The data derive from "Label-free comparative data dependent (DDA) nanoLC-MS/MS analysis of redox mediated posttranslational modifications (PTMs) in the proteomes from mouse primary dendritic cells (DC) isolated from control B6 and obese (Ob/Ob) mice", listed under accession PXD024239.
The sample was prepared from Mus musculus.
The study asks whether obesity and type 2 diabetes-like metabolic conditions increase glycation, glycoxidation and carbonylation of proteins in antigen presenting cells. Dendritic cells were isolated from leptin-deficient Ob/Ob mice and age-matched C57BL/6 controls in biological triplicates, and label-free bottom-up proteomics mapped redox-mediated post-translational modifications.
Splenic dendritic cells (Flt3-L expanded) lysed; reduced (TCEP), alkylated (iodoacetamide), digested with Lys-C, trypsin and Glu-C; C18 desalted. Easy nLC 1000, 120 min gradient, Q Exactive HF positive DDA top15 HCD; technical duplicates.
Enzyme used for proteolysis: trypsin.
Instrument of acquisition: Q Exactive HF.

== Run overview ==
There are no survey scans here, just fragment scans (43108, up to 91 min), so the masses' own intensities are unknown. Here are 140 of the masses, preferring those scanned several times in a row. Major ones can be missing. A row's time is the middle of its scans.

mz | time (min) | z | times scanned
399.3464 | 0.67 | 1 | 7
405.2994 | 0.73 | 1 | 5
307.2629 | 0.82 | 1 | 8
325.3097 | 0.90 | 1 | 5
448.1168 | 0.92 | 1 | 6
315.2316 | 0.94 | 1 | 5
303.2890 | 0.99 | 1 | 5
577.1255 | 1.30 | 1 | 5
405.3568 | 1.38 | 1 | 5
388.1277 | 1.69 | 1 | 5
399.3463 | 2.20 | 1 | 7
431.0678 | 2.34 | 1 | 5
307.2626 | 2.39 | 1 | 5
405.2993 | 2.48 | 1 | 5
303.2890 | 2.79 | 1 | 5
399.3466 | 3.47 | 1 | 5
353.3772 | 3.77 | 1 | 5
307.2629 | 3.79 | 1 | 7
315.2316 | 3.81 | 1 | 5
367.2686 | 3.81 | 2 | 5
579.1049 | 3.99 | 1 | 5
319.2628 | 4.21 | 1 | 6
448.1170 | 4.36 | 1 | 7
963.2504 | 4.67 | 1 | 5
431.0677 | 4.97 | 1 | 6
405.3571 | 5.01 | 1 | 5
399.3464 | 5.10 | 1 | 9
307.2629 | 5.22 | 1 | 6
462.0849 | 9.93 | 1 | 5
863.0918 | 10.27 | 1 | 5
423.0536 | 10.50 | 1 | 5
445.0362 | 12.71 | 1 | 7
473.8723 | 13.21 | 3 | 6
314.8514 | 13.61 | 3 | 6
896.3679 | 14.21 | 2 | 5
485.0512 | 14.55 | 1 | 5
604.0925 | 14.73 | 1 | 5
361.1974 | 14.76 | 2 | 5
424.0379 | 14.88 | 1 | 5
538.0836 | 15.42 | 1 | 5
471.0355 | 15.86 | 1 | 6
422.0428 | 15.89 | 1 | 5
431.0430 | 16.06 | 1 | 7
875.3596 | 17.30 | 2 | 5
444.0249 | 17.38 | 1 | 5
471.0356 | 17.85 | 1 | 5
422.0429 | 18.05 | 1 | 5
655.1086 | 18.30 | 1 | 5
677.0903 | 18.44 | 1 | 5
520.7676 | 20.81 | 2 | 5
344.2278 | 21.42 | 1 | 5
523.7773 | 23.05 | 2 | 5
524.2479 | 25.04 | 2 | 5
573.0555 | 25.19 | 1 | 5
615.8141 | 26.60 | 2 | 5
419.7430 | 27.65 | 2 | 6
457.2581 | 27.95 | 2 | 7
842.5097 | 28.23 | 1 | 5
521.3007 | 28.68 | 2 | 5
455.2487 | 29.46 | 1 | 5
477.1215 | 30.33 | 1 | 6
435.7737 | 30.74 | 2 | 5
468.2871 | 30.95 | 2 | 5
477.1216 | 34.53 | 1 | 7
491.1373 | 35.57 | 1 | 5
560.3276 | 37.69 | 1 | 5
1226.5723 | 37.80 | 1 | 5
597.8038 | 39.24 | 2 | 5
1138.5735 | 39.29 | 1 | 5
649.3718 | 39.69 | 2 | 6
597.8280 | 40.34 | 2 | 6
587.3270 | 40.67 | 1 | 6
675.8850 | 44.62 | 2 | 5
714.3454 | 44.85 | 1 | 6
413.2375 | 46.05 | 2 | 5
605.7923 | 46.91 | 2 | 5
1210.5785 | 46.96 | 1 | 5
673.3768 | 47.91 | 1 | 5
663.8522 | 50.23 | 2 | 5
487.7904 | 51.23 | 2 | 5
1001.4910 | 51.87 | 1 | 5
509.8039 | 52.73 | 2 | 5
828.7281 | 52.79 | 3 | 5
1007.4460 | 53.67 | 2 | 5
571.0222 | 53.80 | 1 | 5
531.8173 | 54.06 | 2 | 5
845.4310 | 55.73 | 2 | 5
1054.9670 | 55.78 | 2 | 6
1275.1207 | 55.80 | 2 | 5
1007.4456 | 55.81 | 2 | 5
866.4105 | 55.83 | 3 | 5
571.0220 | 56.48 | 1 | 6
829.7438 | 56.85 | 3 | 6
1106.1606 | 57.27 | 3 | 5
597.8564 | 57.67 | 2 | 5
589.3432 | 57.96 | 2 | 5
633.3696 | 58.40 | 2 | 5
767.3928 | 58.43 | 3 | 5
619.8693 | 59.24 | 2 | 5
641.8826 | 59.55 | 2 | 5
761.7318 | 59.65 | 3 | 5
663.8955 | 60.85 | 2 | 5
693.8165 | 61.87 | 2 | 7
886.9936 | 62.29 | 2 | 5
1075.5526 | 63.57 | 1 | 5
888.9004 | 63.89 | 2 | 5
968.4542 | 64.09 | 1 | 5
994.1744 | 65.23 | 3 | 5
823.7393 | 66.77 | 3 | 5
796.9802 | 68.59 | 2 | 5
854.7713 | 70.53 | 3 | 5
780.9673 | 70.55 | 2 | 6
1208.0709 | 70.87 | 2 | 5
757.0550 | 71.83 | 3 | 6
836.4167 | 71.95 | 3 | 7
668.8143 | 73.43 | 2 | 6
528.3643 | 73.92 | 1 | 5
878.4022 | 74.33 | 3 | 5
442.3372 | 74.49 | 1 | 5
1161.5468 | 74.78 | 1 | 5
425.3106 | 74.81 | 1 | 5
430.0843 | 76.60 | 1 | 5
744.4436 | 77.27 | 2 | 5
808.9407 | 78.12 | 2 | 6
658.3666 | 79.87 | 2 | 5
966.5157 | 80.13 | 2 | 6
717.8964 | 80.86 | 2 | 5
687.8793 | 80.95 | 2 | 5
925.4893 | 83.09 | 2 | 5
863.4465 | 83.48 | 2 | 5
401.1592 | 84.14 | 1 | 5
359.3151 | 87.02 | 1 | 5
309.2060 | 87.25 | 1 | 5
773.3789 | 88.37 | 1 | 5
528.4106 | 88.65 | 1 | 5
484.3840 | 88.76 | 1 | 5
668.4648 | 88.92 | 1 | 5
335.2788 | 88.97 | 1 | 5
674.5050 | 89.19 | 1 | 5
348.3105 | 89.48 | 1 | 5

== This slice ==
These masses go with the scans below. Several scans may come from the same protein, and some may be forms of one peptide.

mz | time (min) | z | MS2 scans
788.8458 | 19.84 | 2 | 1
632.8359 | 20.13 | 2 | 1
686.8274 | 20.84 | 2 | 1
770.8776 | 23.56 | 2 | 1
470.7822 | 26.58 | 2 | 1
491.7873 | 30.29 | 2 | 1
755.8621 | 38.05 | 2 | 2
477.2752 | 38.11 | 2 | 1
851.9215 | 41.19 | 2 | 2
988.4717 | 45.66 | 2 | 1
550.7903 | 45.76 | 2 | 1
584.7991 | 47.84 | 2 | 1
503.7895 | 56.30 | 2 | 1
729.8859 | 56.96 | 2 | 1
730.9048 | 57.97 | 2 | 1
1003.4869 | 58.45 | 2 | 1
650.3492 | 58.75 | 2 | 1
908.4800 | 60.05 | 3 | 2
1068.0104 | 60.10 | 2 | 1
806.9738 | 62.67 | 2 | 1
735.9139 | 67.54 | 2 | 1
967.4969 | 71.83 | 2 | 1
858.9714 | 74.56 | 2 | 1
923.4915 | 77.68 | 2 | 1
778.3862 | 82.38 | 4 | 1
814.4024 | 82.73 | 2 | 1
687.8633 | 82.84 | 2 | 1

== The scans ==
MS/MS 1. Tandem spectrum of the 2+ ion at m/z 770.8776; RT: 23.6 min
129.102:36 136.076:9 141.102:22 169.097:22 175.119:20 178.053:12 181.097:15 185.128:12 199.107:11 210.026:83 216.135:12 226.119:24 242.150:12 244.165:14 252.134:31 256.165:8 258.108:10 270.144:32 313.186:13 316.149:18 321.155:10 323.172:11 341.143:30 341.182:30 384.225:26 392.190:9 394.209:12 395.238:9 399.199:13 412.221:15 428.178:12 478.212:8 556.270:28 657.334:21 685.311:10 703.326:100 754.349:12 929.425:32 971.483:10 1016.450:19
Proposed sequence: APTAALSPEPQDSKE
Conf.: high, 99%
Runners-up: none found
Peak identities: a2 at 141.102; b2 at 169.097; PT-H2O internal at 181.097; AL internal at 185.128; PT internal at 199.107; SK internal at 216.135; PQ internal at 226.119; a3 at 242.150; b3-H2O at 252.134; AAL internal at 256.165; b3 at 270.144; a4 at 313.186; b4-H2O at 323.172; PQD internal at 341.143; b4 at 341.182; a5 at 384.225; b5-H2O at 394.209; b5 at 412.221; PQDS internal at 428.178; y4 at 478.212; y10-H2O 2+ at 556.270; y6-H2O at 685.311; y6 at 703.326; y8 at 929.425; y9 at 1016.450

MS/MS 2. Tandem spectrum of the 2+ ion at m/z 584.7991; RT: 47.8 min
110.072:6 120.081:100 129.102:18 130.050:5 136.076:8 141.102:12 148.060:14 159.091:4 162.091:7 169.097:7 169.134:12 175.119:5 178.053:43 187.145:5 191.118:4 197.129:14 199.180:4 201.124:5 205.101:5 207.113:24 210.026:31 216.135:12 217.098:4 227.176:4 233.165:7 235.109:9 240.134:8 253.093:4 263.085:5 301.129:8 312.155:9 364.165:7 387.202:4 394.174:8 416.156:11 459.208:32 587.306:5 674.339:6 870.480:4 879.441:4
Proposed sequence: FSFLSKPVDE
Conf.: high, 99%
Runners-up: none found
Peak identities: Imm-F at 120.081; y1-H2O at 130.050; y1 at 148.060; PV-CO internal at 169.134; PV internal at 197.129; LS internal at 201.124; a2 at 207.113; SK internal at 216.135; b2-H2O at 217.098; b2 at 235.109; y2 at 263.085; PVD internal at 312.155; b3-H2O at 364.165; y4 at 459.208; y5 at 587.306; y6 at 674.339

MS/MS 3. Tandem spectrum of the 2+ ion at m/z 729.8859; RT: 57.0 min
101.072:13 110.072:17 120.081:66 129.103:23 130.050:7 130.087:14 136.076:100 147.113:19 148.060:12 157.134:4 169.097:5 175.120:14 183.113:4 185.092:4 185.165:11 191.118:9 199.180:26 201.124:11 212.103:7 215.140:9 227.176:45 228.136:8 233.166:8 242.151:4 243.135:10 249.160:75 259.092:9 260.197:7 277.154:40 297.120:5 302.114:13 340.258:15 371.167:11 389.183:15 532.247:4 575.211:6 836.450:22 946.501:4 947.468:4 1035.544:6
Proposed sequence: YLFAQGQYDLIK
Conf.: fairly high, 85%
Runners-up: none found
Peak identities: Imm-Q at 101.072; Imm-F at 120.081; y1-H2O at 129.103; y1-NH3 at 130.087; Imm-Y at 136.076; y1 at 147.113; LI-CO internal at 199.180; LI internal at 227.176; a2 at 249.160; y2 at 260.197; b2 at 277.154; y7 at 836.450; y8-H2O at 946.501; y9 at 1035.544

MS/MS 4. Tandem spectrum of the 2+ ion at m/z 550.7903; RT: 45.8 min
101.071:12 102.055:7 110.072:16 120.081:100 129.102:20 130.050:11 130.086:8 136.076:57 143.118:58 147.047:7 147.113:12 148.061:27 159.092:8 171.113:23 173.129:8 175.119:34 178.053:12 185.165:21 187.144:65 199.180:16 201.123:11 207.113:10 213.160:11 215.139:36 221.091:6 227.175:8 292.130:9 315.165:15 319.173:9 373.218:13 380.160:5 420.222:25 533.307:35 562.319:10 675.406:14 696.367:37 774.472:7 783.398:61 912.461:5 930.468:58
Proposed sequence: AVFSYLTGSR
Conf.: high, 99%
Runners-up: none found
Peak identities: Imm-F at 120.081; Imm-Y at 136.076; a2 at 143.118; b2 at 171.113; y1 at 175.119; LT-CO internal at 187.144; LT internal at 215.139; y3 at 319.173; y4 at 420.222; y5 at 533.307; y6 at 696.367; y7 at 783.398; y8-H2O at 912.461; y8 at 930.468

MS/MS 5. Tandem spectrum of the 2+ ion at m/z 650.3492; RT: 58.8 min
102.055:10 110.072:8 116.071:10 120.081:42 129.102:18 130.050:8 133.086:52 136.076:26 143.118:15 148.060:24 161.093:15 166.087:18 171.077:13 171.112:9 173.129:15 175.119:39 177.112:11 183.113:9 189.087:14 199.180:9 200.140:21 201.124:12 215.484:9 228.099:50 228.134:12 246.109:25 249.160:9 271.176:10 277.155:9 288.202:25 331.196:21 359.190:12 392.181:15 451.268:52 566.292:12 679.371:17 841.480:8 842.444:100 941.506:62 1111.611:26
Proposed sequence: TSGLVYLDYIR
Conf.: high, 99%
Runners-up: none found
Peak identities: Imm-Y at 136.076; GL-CO internal at 143.118; a2 at 161.093; b2-H2O at 171.077; GL internal at 171.112; y1 at 175.119; b2 at 189.087; b3-H2O at 228.099; b3 at 246.109; YL-CO internal at 249.160; y2-NH3 at 271.176; YL internal at 277.155; y2 at 288.202; a4 at 331.196; b4 at 359.190; YLD internal at 392.181; y3 at 451.268; y4 at 566.292; y5 at 679.371; y6 at 842.444; y7 at 941.506; y9 at 1111.611

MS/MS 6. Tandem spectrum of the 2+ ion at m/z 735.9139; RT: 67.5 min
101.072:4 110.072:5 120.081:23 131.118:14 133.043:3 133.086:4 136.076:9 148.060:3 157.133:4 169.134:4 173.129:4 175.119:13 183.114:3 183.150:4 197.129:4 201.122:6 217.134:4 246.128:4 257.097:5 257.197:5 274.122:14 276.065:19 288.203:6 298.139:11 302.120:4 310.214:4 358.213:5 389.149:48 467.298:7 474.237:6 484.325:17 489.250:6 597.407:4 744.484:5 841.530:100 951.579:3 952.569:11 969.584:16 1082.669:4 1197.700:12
Proposed sequence: LC[Carbamidomethyl]DIQPFLPVLR
Conf.: high, 99%
Runners-up: none found
Peak identities: Imm-Q at 101.072; Imm-F at 120.081; Imm-C(cam) at 133.043; PV-CO internal at 169.134; y1 at 175.119; PV internal at 197.129; a2 at 246.128; b2 at 274.122; C[Carbamidomethyl]D internal at 276.065; y2 at 288.203; LPV internal at 310.214; PFL internal at 358.213; b3 at 389.149; y4-NH3 at 467.298; y4 at 484.325; y5 at 597.407; y6 at 744.484; y7 at 841.530; y8-NH3 at 952.569; y8 at 969.584; y9 at 1082.669; y10 at 1197.700

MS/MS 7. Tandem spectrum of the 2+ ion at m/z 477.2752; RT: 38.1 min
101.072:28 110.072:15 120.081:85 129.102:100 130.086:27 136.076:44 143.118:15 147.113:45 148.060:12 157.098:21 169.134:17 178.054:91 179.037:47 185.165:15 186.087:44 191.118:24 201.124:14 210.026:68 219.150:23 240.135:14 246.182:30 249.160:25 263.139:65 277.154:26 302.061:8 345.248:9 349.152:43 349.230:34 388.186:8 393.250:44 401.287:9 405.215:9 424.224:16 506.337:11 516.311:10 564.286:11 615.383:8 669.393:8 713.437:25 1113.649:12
Proposed sequence: VGQYIFVK
Conf.: high, 99%
Runners-up: none found
Peak identities: Imm-Q at 101.072; Imm-F at 120.081; a2 at 129.102; y1-NH3 at 130.086; Imm-Y at 136.076; y1 at 147.113; b2 at 157.098; y2 at 246.182; GQY internal at 349.152; y3 at 393.250; QYI internal at 405.215; YIF internal at 424.224; y4 at 506.337; y5 at 669.393

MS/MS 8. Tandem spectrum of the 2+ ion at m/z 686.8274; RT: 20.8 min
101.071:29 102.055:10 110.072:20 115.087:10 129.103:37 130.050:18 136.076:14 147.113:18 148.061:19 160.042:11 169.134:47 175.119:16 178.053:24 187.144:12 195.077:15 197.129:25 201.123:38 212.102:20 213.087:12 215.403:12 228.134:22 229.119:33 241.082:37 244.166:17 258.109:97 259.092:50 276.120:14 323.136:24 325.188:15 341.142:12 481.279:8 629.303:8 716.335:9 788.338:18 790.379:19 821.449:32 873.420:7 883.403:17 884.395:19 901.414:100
Proposed sequence: LTYNHSGQPVQE
Conf.: fairly high, 90%
Runners-up: none found
Peak identities: Imm-Q at 101.071; Imm-E at 102.055; Imm-H at 110.072; y1-H2O at 130.050; Imm-Y at 136.076; y1 at 148.061; a2 at 187.144; b2-H2O at 197.129; VQ internal at 228.134; y2-H2O at 258.109; y2-NH3 at 259.092; y2 at 276.120; QPV internal at 325.188; b5 at 629.303; b6 at 716.335; a8 at 873.420; b8-H2O at 883.403; b8-NH3 at 884.395; b8 at 901.414

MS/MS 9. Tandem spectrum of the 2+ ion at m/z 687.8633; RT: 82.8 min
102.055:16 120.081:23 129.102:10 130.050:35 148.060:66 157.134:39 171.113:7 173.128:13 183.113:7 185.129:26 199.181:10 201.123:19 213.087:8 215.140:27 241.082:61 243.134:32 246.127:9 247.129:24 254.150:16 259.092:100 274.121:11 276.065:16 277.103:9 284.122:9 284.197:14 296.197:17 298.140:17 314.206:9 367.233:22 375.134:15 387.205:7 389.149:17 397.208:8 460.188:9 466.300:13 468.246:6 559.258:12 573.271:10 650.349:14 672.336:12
Proposed sequence: AIVDC[Carbamidomethyl]IISIIEE
Conf.: high, 99%
Runners-up: none found
Peak identities: Imm-E at 102.055; y1-H2O at 130.050; y1 at 148.060; a2 at 157.134; b2 at 185.129; y2-H2O at 259.092; y2 at 277.103; b3 at 284.197; IIS-H2O internal at 296.197; IIS internal at 314.206; VDC[Carbamidomethyl] internal at 375.134; C[Carbamidomethyl]II internal at 387.205; DC[Carbamidomethyl]I internal at 389.149; b5 at 559.258; b6 at 672.336

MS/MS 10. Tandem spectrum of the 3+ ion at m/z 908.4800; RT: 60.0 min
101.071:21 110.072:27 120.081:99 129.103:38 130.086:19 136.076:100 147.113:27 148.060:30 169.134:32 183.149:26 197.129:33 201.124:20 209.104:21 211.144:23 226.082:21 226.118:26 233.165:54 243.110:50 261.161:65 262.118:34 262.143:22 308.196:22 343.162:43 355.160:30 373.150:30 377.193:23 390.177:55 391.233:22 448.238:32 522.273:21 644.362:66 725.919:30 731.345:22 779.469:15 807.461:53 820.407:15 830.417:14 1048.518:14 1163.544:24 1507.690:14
Proposed sequence: HAPAPQEVNSELPPLTIDGIPVSVDK
Conf.: fairly high, 90%
Runners-up: none found
Peak identities: Imm-Q at 101.071; Imm-H at 110.072; y1-H2O at 129.103; y1-NH3 at 130.086; y1 at 147.113; b2 at 209.104; y2 at 262.143; LPP internal at 308.196; EVN internal at 343.162; PQE internal at 355.160; b4 at 377.193; y4 at 448.238; y6 at 644.362; y14 2+ at 725.919; b7 at 731.345; b8 at 830.417

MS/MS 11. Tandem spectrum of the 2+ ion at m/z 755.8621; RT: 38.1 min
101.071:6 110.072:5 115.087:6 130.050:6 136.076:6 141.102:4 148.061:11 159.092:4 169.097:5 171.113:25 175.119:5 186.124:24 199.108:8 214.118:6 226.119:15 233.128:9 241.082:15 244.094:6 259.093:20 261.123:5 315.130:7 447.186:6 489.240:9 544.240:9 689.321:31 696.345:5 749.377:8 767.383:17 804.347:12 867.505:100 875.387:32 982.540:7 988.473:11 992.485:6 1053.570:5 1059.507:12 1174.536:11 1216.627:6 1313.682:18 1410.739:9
Proposed sequence: WLSHTAAPQIEEE
Conf.: fairly high, 90%
Runners-up: none found
Peak identities: Imm-Q at 101.071; Imm-H at 110.072; y1-H2O at 130.050; y1 at 148.061; Imm-W at 159.092; y2-H2O at 259.093; b6 at 696.345; b7-H2O at 749.377; b7 at 767.383; b9 at 992.485; b11-H2O at 1216.627

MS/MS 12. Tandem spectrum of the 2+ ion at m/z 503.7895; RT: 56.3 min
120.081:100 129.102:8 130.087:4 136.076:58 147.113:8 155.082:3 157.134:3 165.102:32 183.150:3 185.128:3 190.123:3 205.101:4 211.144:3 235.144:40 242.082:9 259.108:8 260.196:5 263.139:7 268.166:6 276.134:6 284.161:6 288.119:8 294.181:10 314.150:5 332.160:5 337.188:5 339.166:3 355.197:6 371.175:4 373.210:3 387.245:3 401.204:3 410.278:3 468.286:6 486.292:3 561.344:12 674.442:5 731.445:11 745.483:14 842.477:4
Proposed sequence: FQGLGPLFK
Conf.: high, 98%
Runners-up: none found
Peak identities: Imm-F at 120.081; y1-H2O at 129.102; y1-NH3 at 130.087; y1 at 147.113; b2-NH3 at 259.108; LGP internal at 268.166; b2 at 276.134; y2 at 294.181; y5 at 561.344; y7 at 731.445; y8-NH3 at 842.477

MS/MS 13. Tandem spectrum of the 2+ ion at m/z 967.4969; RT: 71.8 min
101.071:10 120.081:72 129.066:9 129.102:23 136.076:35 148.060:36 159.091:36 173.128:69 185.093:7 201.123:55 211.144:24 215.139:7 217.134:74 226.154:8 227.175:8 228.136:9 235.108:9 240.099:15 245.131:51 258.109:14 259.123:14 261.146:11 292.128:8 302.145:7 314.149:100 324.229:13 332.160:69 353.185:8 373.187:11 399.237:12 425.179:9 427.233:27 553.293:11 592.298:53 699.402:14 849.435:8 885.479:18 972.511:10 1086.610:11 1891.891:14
Proposed sequence: KPSSVSLWSLEQPFSIE
Conf.: fairly high, 90%
Runners-up: none found
Peak identities: Imm-Q at 101.071; Imm-F at 120.081; y1 at 148.060; Imm-W at 159.091; b2 at 226.154; y2 at 261.146; PFS-H2O internal at 314.149; PFS internal at 332.160; QPF internal at 373.187; y5 at 592.298; b7 at 699.402; b8 at 885.479; b9 at 972.511

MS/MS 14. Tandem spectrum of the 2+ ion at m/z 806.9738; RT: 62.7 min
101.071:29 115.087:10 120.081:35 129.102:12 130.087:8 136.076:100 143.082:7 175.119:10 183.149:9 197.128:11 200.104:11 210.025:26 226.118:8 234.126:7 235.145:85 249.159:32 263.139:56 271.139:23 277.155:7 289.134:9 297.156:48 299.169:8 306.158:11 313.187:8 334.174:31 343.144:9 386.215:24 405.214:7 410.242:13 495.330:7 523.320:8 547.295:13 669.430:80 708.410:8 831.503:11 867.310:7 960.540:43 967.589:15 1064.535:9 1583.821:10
Proposed sequence: YVAAQLGQLPAQLLK
Conf.: medium, 80%
Runners-up: none found
Peak identities: Imm-Q at 101.071; AA-CO internal at 115.087; y1-H2O at 129.102; y1-NH3 at 130.087; Imm-Y at 136.076; AA internal at 143.082; AQ internal at 200.104; a2 at 235.145; b2 at 263.139; AAQ internal at 271.139; PAQ internal at 297.156; QLG internal at 299.169; AQL internal at 313.187; b3 at 334.174; b4 at 405.214; QLPA internal at 410.242; PAQLL internal at 523.320; y6 at 669.430; y9 at 967.589

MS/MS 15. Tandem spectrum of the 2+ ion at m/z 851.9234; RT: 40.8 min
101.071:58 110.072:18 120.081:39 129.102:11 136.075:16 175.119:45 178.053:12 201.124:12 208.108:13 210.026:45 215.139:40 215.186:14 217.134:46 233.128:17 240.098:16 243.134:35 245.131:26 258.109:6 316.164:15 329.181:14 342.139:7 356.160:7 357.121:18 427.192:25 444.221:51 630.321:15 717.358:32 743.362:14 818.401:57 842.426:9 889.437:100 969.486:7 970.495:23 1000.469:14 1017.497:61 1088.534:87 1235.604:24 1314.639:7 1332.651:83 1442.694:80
Proposed sequence: LEQPFAQATSSVGPDR
Conf.: high, 99%
Runners-up: none found
Peak identities: Imm-Q at 101.071; Imm-F at 120.081; y1 at 175.119; a2 at 215.139; PF-CO internal at 217.134; EQ-H2O internal at 240.098; b2 at 243.134; PF internal at 245.131; EQ internal at 258.109; PFA internal at 316.164; y4-NH3 at 427.192; y4 at 444.221; y6 at 630.321; y7 at 717.358; y8 at 818.401; y9 at 889.437; y10-NH3 at 1000.469; y10 at 1017.497; y11 at 1088.534; y12 at 1235.604; y13-H2O at 1314.639; y13 at 1332.651; y14-H2O at 1442.694

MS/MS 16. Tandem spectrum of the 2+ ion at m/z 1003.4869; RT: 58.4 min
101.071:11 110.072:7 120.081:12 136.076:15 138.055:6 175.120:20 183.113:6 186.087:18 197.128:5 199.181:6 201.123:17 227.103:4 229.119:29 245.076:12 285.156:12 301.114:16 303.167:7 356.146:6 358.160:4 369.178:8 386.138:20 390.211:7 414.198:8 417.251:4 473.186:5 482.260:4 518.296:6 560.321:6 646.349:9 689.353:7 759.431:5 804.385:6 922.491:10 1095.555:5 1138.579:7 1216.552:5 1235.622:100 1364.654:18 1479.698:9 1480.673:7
Proposed sequence: LDGQLDEPSEYIQTLER
Conf.: high, 99%
Runners-up: none found
Peak identities: Imm-Q at 101.071; Imm-Y at 136.076; y1 at 175.120; GQ internal at 186.087; a2 at 201.123; EP internal at 227.103; b2 at 229.119; DE internal at 245.076; DGQ internal at 301.114; LDE internal at 358.160; b4 at 414.198; y3 at 417.251; y4 at 518.296; y5 at 646.349; y6 at 759.431; y7 at 922.491; y9 at 1138.579; y10 at 1235.622; y11 at 1364.654; y12 at 1479.698

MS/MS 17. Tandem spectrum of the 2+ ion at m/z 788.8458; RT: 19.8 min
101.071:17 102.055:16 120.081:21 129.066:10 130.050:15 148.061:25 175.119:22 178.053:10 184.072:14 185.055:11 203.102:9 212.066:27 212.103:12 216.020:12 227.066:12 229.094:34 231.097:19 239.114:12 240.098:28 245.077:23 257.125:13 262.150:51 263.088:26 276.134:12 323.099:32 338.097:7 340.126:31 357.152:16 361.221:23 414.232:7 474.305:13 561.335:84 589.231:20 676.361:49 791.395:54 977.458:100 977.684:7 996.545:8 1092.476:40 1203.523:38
Proposed sequence: NNQQDGEDDSLVSR
Conf.: high, 99%
Runners-up: none found
Peak identities: Imm-Q at 101.071; Imm-E at 102.055; y1 at 175.119; b2-NH3 at 212.066; ED-H2O internal at 227.066; b2 at 229.094; ED internal at 245.077; QQ internal at 257.125; y2 at 262.150; b3-NH3 at 340.126; b3 at 357.152; y3 at 361.221; y4 at 474.305; y5 at 561.335; y6 at 676.361; y7 at 791.395; y9 at 977.458; y10 at 1092.476; y11-NH3 at 1203.523

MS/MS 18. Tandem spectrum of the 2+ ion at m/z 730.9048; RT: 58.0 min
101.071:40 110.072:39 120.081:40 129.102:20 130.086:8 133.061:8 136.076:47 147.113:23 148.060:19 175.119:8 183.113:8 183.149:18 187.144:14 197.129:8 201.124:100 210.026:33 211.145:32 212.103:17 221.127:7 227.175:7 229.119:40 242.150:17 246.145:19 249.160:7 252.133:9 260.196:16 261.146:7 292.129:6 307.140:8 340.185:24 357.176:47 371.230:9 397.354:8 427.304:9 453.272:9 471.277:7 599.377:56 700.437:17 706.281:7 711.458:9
Proposed sequence: DLQLYQTPLELK
Conf.: high, 99%
Runners-up: none found
Peak identities: Imm-Q at 101.071; y1-H2O at 129.102; y1-NH3 at 130.086; Imm-Y at 136.076; y1 at 147.113; PL-CO internal at 183.149; a2 at 201.124; PL internal at 211.145; b2 at 229.119; LQ internal at 242.150; y2 at 260.196; YQ internal at 292.129; PLE internal at 340.185; b3 at 357.176; y3-H2O at 371.230; PLEL internal at 453.272; y5 at 599.377

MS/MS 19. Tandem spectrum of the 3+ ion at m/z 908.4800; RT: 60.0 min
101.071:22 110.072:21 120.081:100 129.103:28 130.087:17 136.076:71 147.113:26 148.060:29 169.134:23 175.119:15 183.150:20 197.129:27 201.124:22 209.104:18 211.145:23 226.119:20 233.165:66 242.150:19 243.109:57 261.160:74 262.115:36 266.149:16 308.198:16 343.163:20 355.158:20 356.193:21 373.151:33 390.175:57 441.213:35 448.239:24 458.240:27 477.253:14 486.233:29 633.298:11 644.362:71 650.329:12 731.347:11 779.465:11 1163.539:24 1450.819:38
The same precursor as scan 10 and at about the same time. Recurring here: that scan's b2, b7, y1, y4 and y6.
Proposed sequence: HAPAPQEVNSELPPLTIDGIPVSVDK
Conf.: low, 60%
Runners-up: none found
Peak identities: Imm-Q at 101.071; Imm-H at 110.072; y1-H2O at 129.103; y1-NH3 at 130.087; y1 at 147.113; b2 at 209.104; y4 at 448.239; y6 at 644.362; b7 at 731.347; y14 at 1450.819

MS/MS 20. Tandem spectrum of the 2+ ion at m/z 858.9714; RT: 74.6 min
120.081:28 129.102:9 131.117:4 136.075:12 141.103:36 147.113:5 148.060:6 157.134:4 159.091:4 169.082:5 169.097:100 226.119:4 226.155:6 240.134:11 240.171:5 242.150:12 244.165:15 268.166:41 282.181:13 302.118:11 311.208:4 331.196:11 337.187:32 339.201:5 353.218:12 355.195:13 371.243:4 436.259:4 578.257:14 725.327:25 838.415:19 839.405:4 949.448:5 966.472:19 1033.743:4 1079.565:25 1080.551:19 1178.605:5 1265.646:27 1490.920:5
Proposed sequence: LAPAVSVLQLFC[Carbamidomethyl]SSPK
Conf.: high, 99%
Runners-up: none found
Peak identities: Imm-F at 120.081; y1-H2O at 129.102; y1 at 147.113; a2 at 157.134; y2-H2O at 226.155; APA internal at 240.134; y2 at 244.165; PAV internal at 268.166; b3 at 282.181; y3 at 331.196; APAV internal at 339.201; b4 at 353.218; PAVS internal at 355.195; y5 at 578.257; y6 at 725.327; y7 at 838.415; y8-NH3 at 949.448; y8 at 966.472; y9 at 1079.565; y10 at 1178.605; y11 at 1265.646

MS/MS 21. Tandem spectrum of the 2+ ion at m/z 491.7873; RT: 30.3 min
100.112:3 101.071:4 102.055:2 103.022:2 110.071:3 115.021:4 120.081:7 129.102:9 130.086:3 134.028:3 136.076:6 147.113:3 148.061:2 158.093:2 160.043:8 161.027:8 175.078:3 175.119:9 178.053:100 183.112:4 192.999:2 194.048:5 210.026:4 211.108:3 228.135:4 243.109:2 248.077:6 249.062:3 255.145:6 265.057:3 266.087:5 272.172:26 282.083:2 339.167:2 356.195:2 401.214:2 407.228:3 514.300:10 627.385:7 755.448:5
Proposed sequence: LNQLLEPR
Conf.: high, 99%
Runners-up: none found
Peak identities: Imm-Q at 101.071; Imm-E at 102.055; y1-NH3 at 158.093; y1 at 175.119; b2-NH3 at 211.108; b2 at 228.135; y2-NH3 at 255.145; y2 at 272.172; b3-NH3 at 339.167; b3 at 356.195; y3 at 401.214; y4 at 514.300; y5 at 627.385; y6 at 755.448

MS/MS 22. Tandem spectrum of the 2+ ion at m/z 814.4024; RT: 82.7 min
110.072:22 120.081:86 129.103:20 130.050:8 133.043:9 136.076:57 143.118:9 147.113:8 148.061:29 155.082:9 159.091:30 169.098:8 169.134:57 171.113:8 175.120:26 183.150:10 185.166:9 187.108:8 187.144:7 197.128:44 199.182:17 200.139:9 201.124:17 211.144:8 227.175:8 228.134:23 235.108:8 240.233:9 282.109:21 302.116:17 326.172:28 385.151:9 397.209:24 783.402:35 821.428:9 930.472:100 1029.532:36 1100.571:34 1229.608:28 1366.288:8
Relative to scan 4, the neutral mass is about 527.22 Da heavier. Shared peaks include that scan's y1, y7 and y8.
Proposed sequence: DSPVEAVFSYLTGSR
Conf.: fairly high, 90%
Runners-up: none found
Peak identities: Imm-F at 120.081; Imm-Y at 136.076; AV-CO internal at 143.118; PV-CO internal at 169.134; AV internal at 171.113; y1 at 175.120; PV internal at 197.128; FS internal at 235.108; b3-H2O at 282.109; PVE internal at 326.172; PVEA internal at 397.209; y7 at 783.402; y8 at 930.472; y9 at 1029.532; y10 at 1100.571; y11 at 1229.608

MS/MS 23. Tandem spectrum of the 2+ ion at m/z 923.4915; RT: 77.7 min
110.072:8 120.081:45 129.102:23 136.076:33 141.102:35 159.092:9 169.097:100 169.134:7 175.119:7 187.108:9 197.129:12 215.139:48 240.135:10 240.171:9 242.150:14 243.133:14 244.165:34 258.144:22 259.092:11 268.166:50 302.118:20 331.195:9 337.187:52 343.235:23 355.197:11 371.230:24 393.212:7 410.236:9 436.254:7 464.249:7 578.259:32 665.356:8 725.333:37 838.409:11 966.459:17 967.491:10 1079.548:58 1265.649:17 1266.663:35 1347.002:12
Against scan 20, the neutral mass is about 129.04 Da heavier. The peaks in common include that scan's y2, y3, y5, y6, y7, y8, y9 and y11.
Proposed sequence: ELAPAVSVLQLFC[Carbamidomethyl]SSPK
Conf.: high, 99%
Runners-up: none found
Peak identities: Imm-F at 120.081; y1-H2O at 129.102; a2 at 215.139; APA internal at 240.135; b2 at 243.133; y2 at 244.165; AVS internal at 258.144; PAV internal at 268.166; y3 at 331.195; PAVS internal at 355.197; b4-H2O at 393.212; b5-H2O at 464.249; y5 at 578.259; y6 at 725.333; y7 at 838.409; y8 at 966.459; y9 at 1079.548; y11 at 1265.649

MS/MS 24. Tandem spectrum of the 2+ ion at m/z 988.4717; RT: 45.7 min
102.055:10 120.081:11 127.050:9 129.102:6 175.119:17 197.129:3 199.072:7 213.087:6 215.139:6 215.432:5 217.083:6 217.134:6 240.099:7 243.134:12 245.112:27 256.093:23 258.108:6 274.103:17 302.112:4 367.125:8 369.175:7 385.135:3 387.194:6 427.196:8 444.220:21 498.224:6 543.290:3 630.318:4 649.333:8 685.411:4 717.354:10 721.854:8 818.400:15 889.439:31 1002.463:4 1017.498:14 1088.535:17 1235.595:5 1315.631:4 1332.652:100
Relative to scan 15, this peptide measures about 273.10 Da heavier. Shared peaks include scan 15's y6, y7, y8, y9, y10, y11, y12 and y13.
Proposed sequence: GSELEQPFAQATSSVGPDR
Conf.: high, 99%
Runners-up: none found
Peak identities: Imm-E at 102.055; Imm-F at 120.081; b2-H2O at 127.050; y1 at 175.119; SE-H2O internal at 199.072; PD internal at 213.087; EL-CO internal at 215.139; SE internal at 217.083; EQ-H2O internal at 240.099; EL internal at 243.134; b3-H2O at 256.093; EQ internal at 258.108; b3 at 274.103; b4-H2O at 369.175; y4-NH3 at 427.196; y4 at 444.220; b5-H2O at 498.224; y5 at 543.290; y6 at 630.318; y7 at 717.354; y14-H2O 2+ at 721.854; y8 at 818.400; y9 at 889.439; y10 at 1017.498; y11 at 1088.535; y12 at 1235.595; y13-NH3 at 1315.631; y13 at 1332.652

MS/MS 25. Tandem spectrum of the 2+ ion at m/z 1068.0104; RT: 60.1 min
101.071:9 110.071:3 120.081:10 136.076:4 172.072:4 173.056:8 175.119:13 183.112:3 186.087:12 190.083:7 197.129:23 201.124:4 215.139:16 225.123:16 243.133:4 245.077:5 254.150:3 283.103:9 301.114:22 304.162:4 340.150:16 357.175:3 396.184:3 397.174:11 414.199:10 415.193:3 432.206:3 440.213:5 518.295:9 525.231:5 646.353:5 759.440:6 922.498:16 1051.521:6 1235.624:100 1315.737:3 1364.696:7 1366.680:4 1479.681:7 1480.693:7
Compared with scan 16, this peptide measures about 129.05 Da heavier. Shared peaks include scan 16's y1, y4, y5, y6, y7, y10 and y12.
Proposed sequence: ELDGQLDEPSEYIQTLER
Conf.: high, 99%
Runners-up: none found
Peak identities: Imm-Q at 101.071; Imm-Y at 136.076; DG internal at 173.056; y1 at 175.119; GQ internal at 186.087; a2 at 215.139; b2-H2O at 225.123; b2 at 243.133; DE internal at 245.077; DGQ internal at 301.114; y2 at 304.162; b3-H2O at 340.150; QLD internal at 357.175; b4-H2O at 397.174; LDGQ internal at 414.199; y4 at 518.295; b5-H2O at 525.231; y5 at 646.353; y6 at 759.440; y7 at 922.498; y8 at 1051.521; y10 at 1235.624; y11 at 1364.696; y12 at 1479.681; y12 iso1 at 1480.693

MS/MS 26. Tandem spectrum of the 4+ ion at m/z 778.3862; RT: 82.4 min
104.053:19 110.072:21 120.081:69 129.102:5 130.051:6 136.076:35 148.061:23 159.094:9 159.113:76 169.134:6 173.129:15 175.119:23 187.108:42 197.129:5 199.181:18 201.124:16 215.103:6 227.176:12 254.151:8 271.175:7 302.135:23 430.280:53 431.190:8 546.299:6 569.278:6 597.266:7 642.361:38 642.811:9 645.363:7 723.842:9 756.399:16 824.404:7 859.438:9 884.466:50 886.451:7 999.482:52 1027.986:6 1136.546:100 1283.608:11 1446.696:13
Proposed sequence: SVDVTNTTFLLMAASIYFHDQNPDAALR
Conf.: fairly high, 90%
Runners-up: none found
Peak identities: Imm-M at 104.053; Imm-H at 110.072; Imm-F at 120.081; Imm-Y at 136.076; a2 at 159.113; VT-CO internal at 173.129; y1 at 175.119; b2 at 187.108; LL-CO internal at 199.181; VT internal at 201.124; VD internal at 215.103; LL internal at 227.176; y2-NH3 at 271.175; b3 at 302.135; y4 at 430.280; y6 at 642.361; y12 2+ at 723.842; y7 at 756.399; y8 at 884.466; y9 at 999.482; y10 at 1136.546; y11 at 1283.608; y12 at 1446.696

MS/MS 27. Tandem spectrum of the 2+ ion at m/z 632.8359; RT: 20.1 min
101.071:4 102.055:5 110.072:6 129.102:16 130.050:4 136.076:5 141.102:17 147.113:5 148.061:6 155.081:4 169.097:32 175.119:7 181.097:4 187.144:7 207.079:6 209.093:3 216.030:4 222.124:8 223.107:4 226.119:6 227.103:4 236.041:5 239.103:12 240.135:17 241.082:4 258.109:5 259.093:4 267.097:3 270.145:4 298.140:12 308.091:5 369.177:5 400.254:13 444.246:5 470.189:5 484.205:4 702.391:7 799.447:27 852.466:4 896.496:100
Proposed sequence: APAEPPATNVAAR
Conf.: high, 99%
Runners-up: none found
Peak identities: Imm-E at 102.055; a2 at 141.102; b2 at 169.097; y1 at 175.119; EP-H2O internal at 209.093; b3-H2O at 222.124; EP internal at 227.103; b3 at 240.135; PAT internal at 270.145; PAE internal at 298.140; b4 at 369.177; y7 at 702.391; y8 at 799.447; y9 at 896.496

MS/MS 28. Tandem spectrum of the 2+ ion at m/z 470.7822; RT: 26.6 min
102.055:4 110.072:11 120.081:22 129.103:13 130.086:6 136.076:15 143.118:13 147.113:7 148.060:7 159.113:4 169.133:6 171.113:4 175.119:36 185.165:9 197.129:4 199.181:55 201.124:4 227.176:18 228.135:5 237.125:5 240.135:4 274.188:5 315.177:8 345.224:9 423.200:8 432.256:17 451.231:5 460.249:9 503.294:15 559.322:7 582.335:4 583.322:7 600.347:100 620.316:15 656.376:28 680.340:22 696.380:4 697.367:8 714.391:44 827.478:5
Proposed sequence: LLNPAGTVR
Conf.: high, 99%
Runners-up: none found
Peak identities: y1 at 175.119; a2 at 199.181; TV internal at 201.124; b2 at 227.176; LN internal at 228.135; y2 at 274.188; y4 at 432.256; y5 at 503.294; y6-H2O at 582.335; y6-NH3 at 583.322; y6 at 600.347; y7-H2O at 696.380; y7-NH3 at 697.367; y7 at 714.391; y8 at 827.478

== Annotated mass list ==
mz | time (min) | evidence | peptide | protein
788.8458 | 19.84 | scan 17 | NNQQDGEDDSLVSR | Nup98
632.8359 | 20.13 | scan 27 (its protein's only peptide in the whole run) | APAEPPATNVAAR | Znf592 (rests on one peptide)
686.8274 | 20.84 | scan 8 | LTYNHSGQPVQE | Ap1g2
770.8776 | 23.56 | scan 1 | APTAALSPEPQDSKE | Safb2 (or a close relative)
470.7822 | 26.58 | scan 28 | LLNPAGTVR | Pik3cd
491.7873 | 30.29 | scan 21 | LNQLLEPR | Nup98
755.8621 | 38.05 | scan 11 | WLSHTAAPQIEEE | Nup98
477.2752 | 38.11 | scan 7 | VGQYIFVK | Cybb
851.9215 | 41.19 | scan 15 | LEQPFAQATSSVGPDR | Safb2 (or a close relative)
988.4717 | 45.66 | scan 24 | GSELEQPFAQATSSVGPDR | Safb2 (or a close relative)
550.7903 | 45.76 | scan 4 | AVFSYLTGSR | Nup98
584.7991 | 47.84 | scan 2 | FSFLSKPVDE | Nup98
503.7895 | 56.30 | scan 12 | FQGLGPLFK | Copg1
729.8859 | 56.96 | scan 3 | YLFAQGQYDLIK | Jak1
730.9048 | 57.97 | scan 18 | DLQLYQTPLELK | Nup98
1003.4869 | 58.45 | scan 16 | LDGQLDEPSEYIQTLER | Nup98
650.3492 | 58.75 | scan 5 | TSGLVYLDYIR | Nup98
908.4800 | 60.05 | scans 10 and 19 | HAPAPQEVNSELPPLTIDGIPVSVDK | Nrf1
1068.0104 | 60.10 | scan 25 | ELDGQLDEPSEYIQTLER | Nup98
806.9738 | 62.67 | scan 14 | YVAAQLGQLPAQLLK (uncertain) | Safb2, if the peptide is right
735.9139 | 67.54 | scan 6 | LC[Carbamidomethyl]DIQPFLPVLR | Pik3cd
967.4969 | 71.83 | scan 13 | KPSSVSLWSLEQPFSIE | Pik3cd
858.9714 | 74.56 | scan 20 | LAPAVSVLQLFC[Carbamidomethyl]SSPK | Copg1 (or a close relative)
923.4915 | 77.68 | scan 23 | ELAPAVSVLQLFC[Carbamidomethyl]SSPK | Copg1 (or a close relative)
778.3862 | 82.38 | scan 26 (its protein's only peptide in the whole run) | SVDVTNTTFLLMAASIYFHDQNPDAALR | Cope (rests on one peptide)
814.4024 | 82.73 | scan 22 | DSPVEAVFSYLTGSR | Nup98
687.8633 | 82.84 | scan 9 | AIVDC[Carbamidomethyl]IISIIEE | Copg1

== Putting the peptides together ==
- Scans 1, 15 and 24: 3 peptides of Scaffold attachment factor B2 (Safb2, Q80YR5). These scans cover residues 228-246 and 381-395 of its 991 residues. Each could also come from a close relative. Scan 14 may belong here too.
- Scans 2, 4, 5, 11, 16, 17, 18, 21, 22 and 25: 10 peptides of Nuclear pore complex protein Nup98-Nup96 (Nup98, Q6PFD9). These scans cover residues 634-657, 1210-1221, 1284-1301, 1308-1320, 1327-1341, 1505-1512 and 1687-1697 of its 1816 residues.
- Scans 6, 13 and 28: 3 peptides of Phosphatidylinositol 4,5-bisphosphate 3-kinase catalytic subunit delta isoform (Pik3cd, O35904). These scans cover residues 89-100, 310-326 and 452-460 of its 1043 residues.
- Scans 9, 12, 20 and 23: 4 peptides of Coatomer subunit gamma-1 (Copg1, Q9QZE5). These scans cover residues 284-300, 416-427 and 623-631 of its 874 residues. 2 of the peptides could also come from a close relative.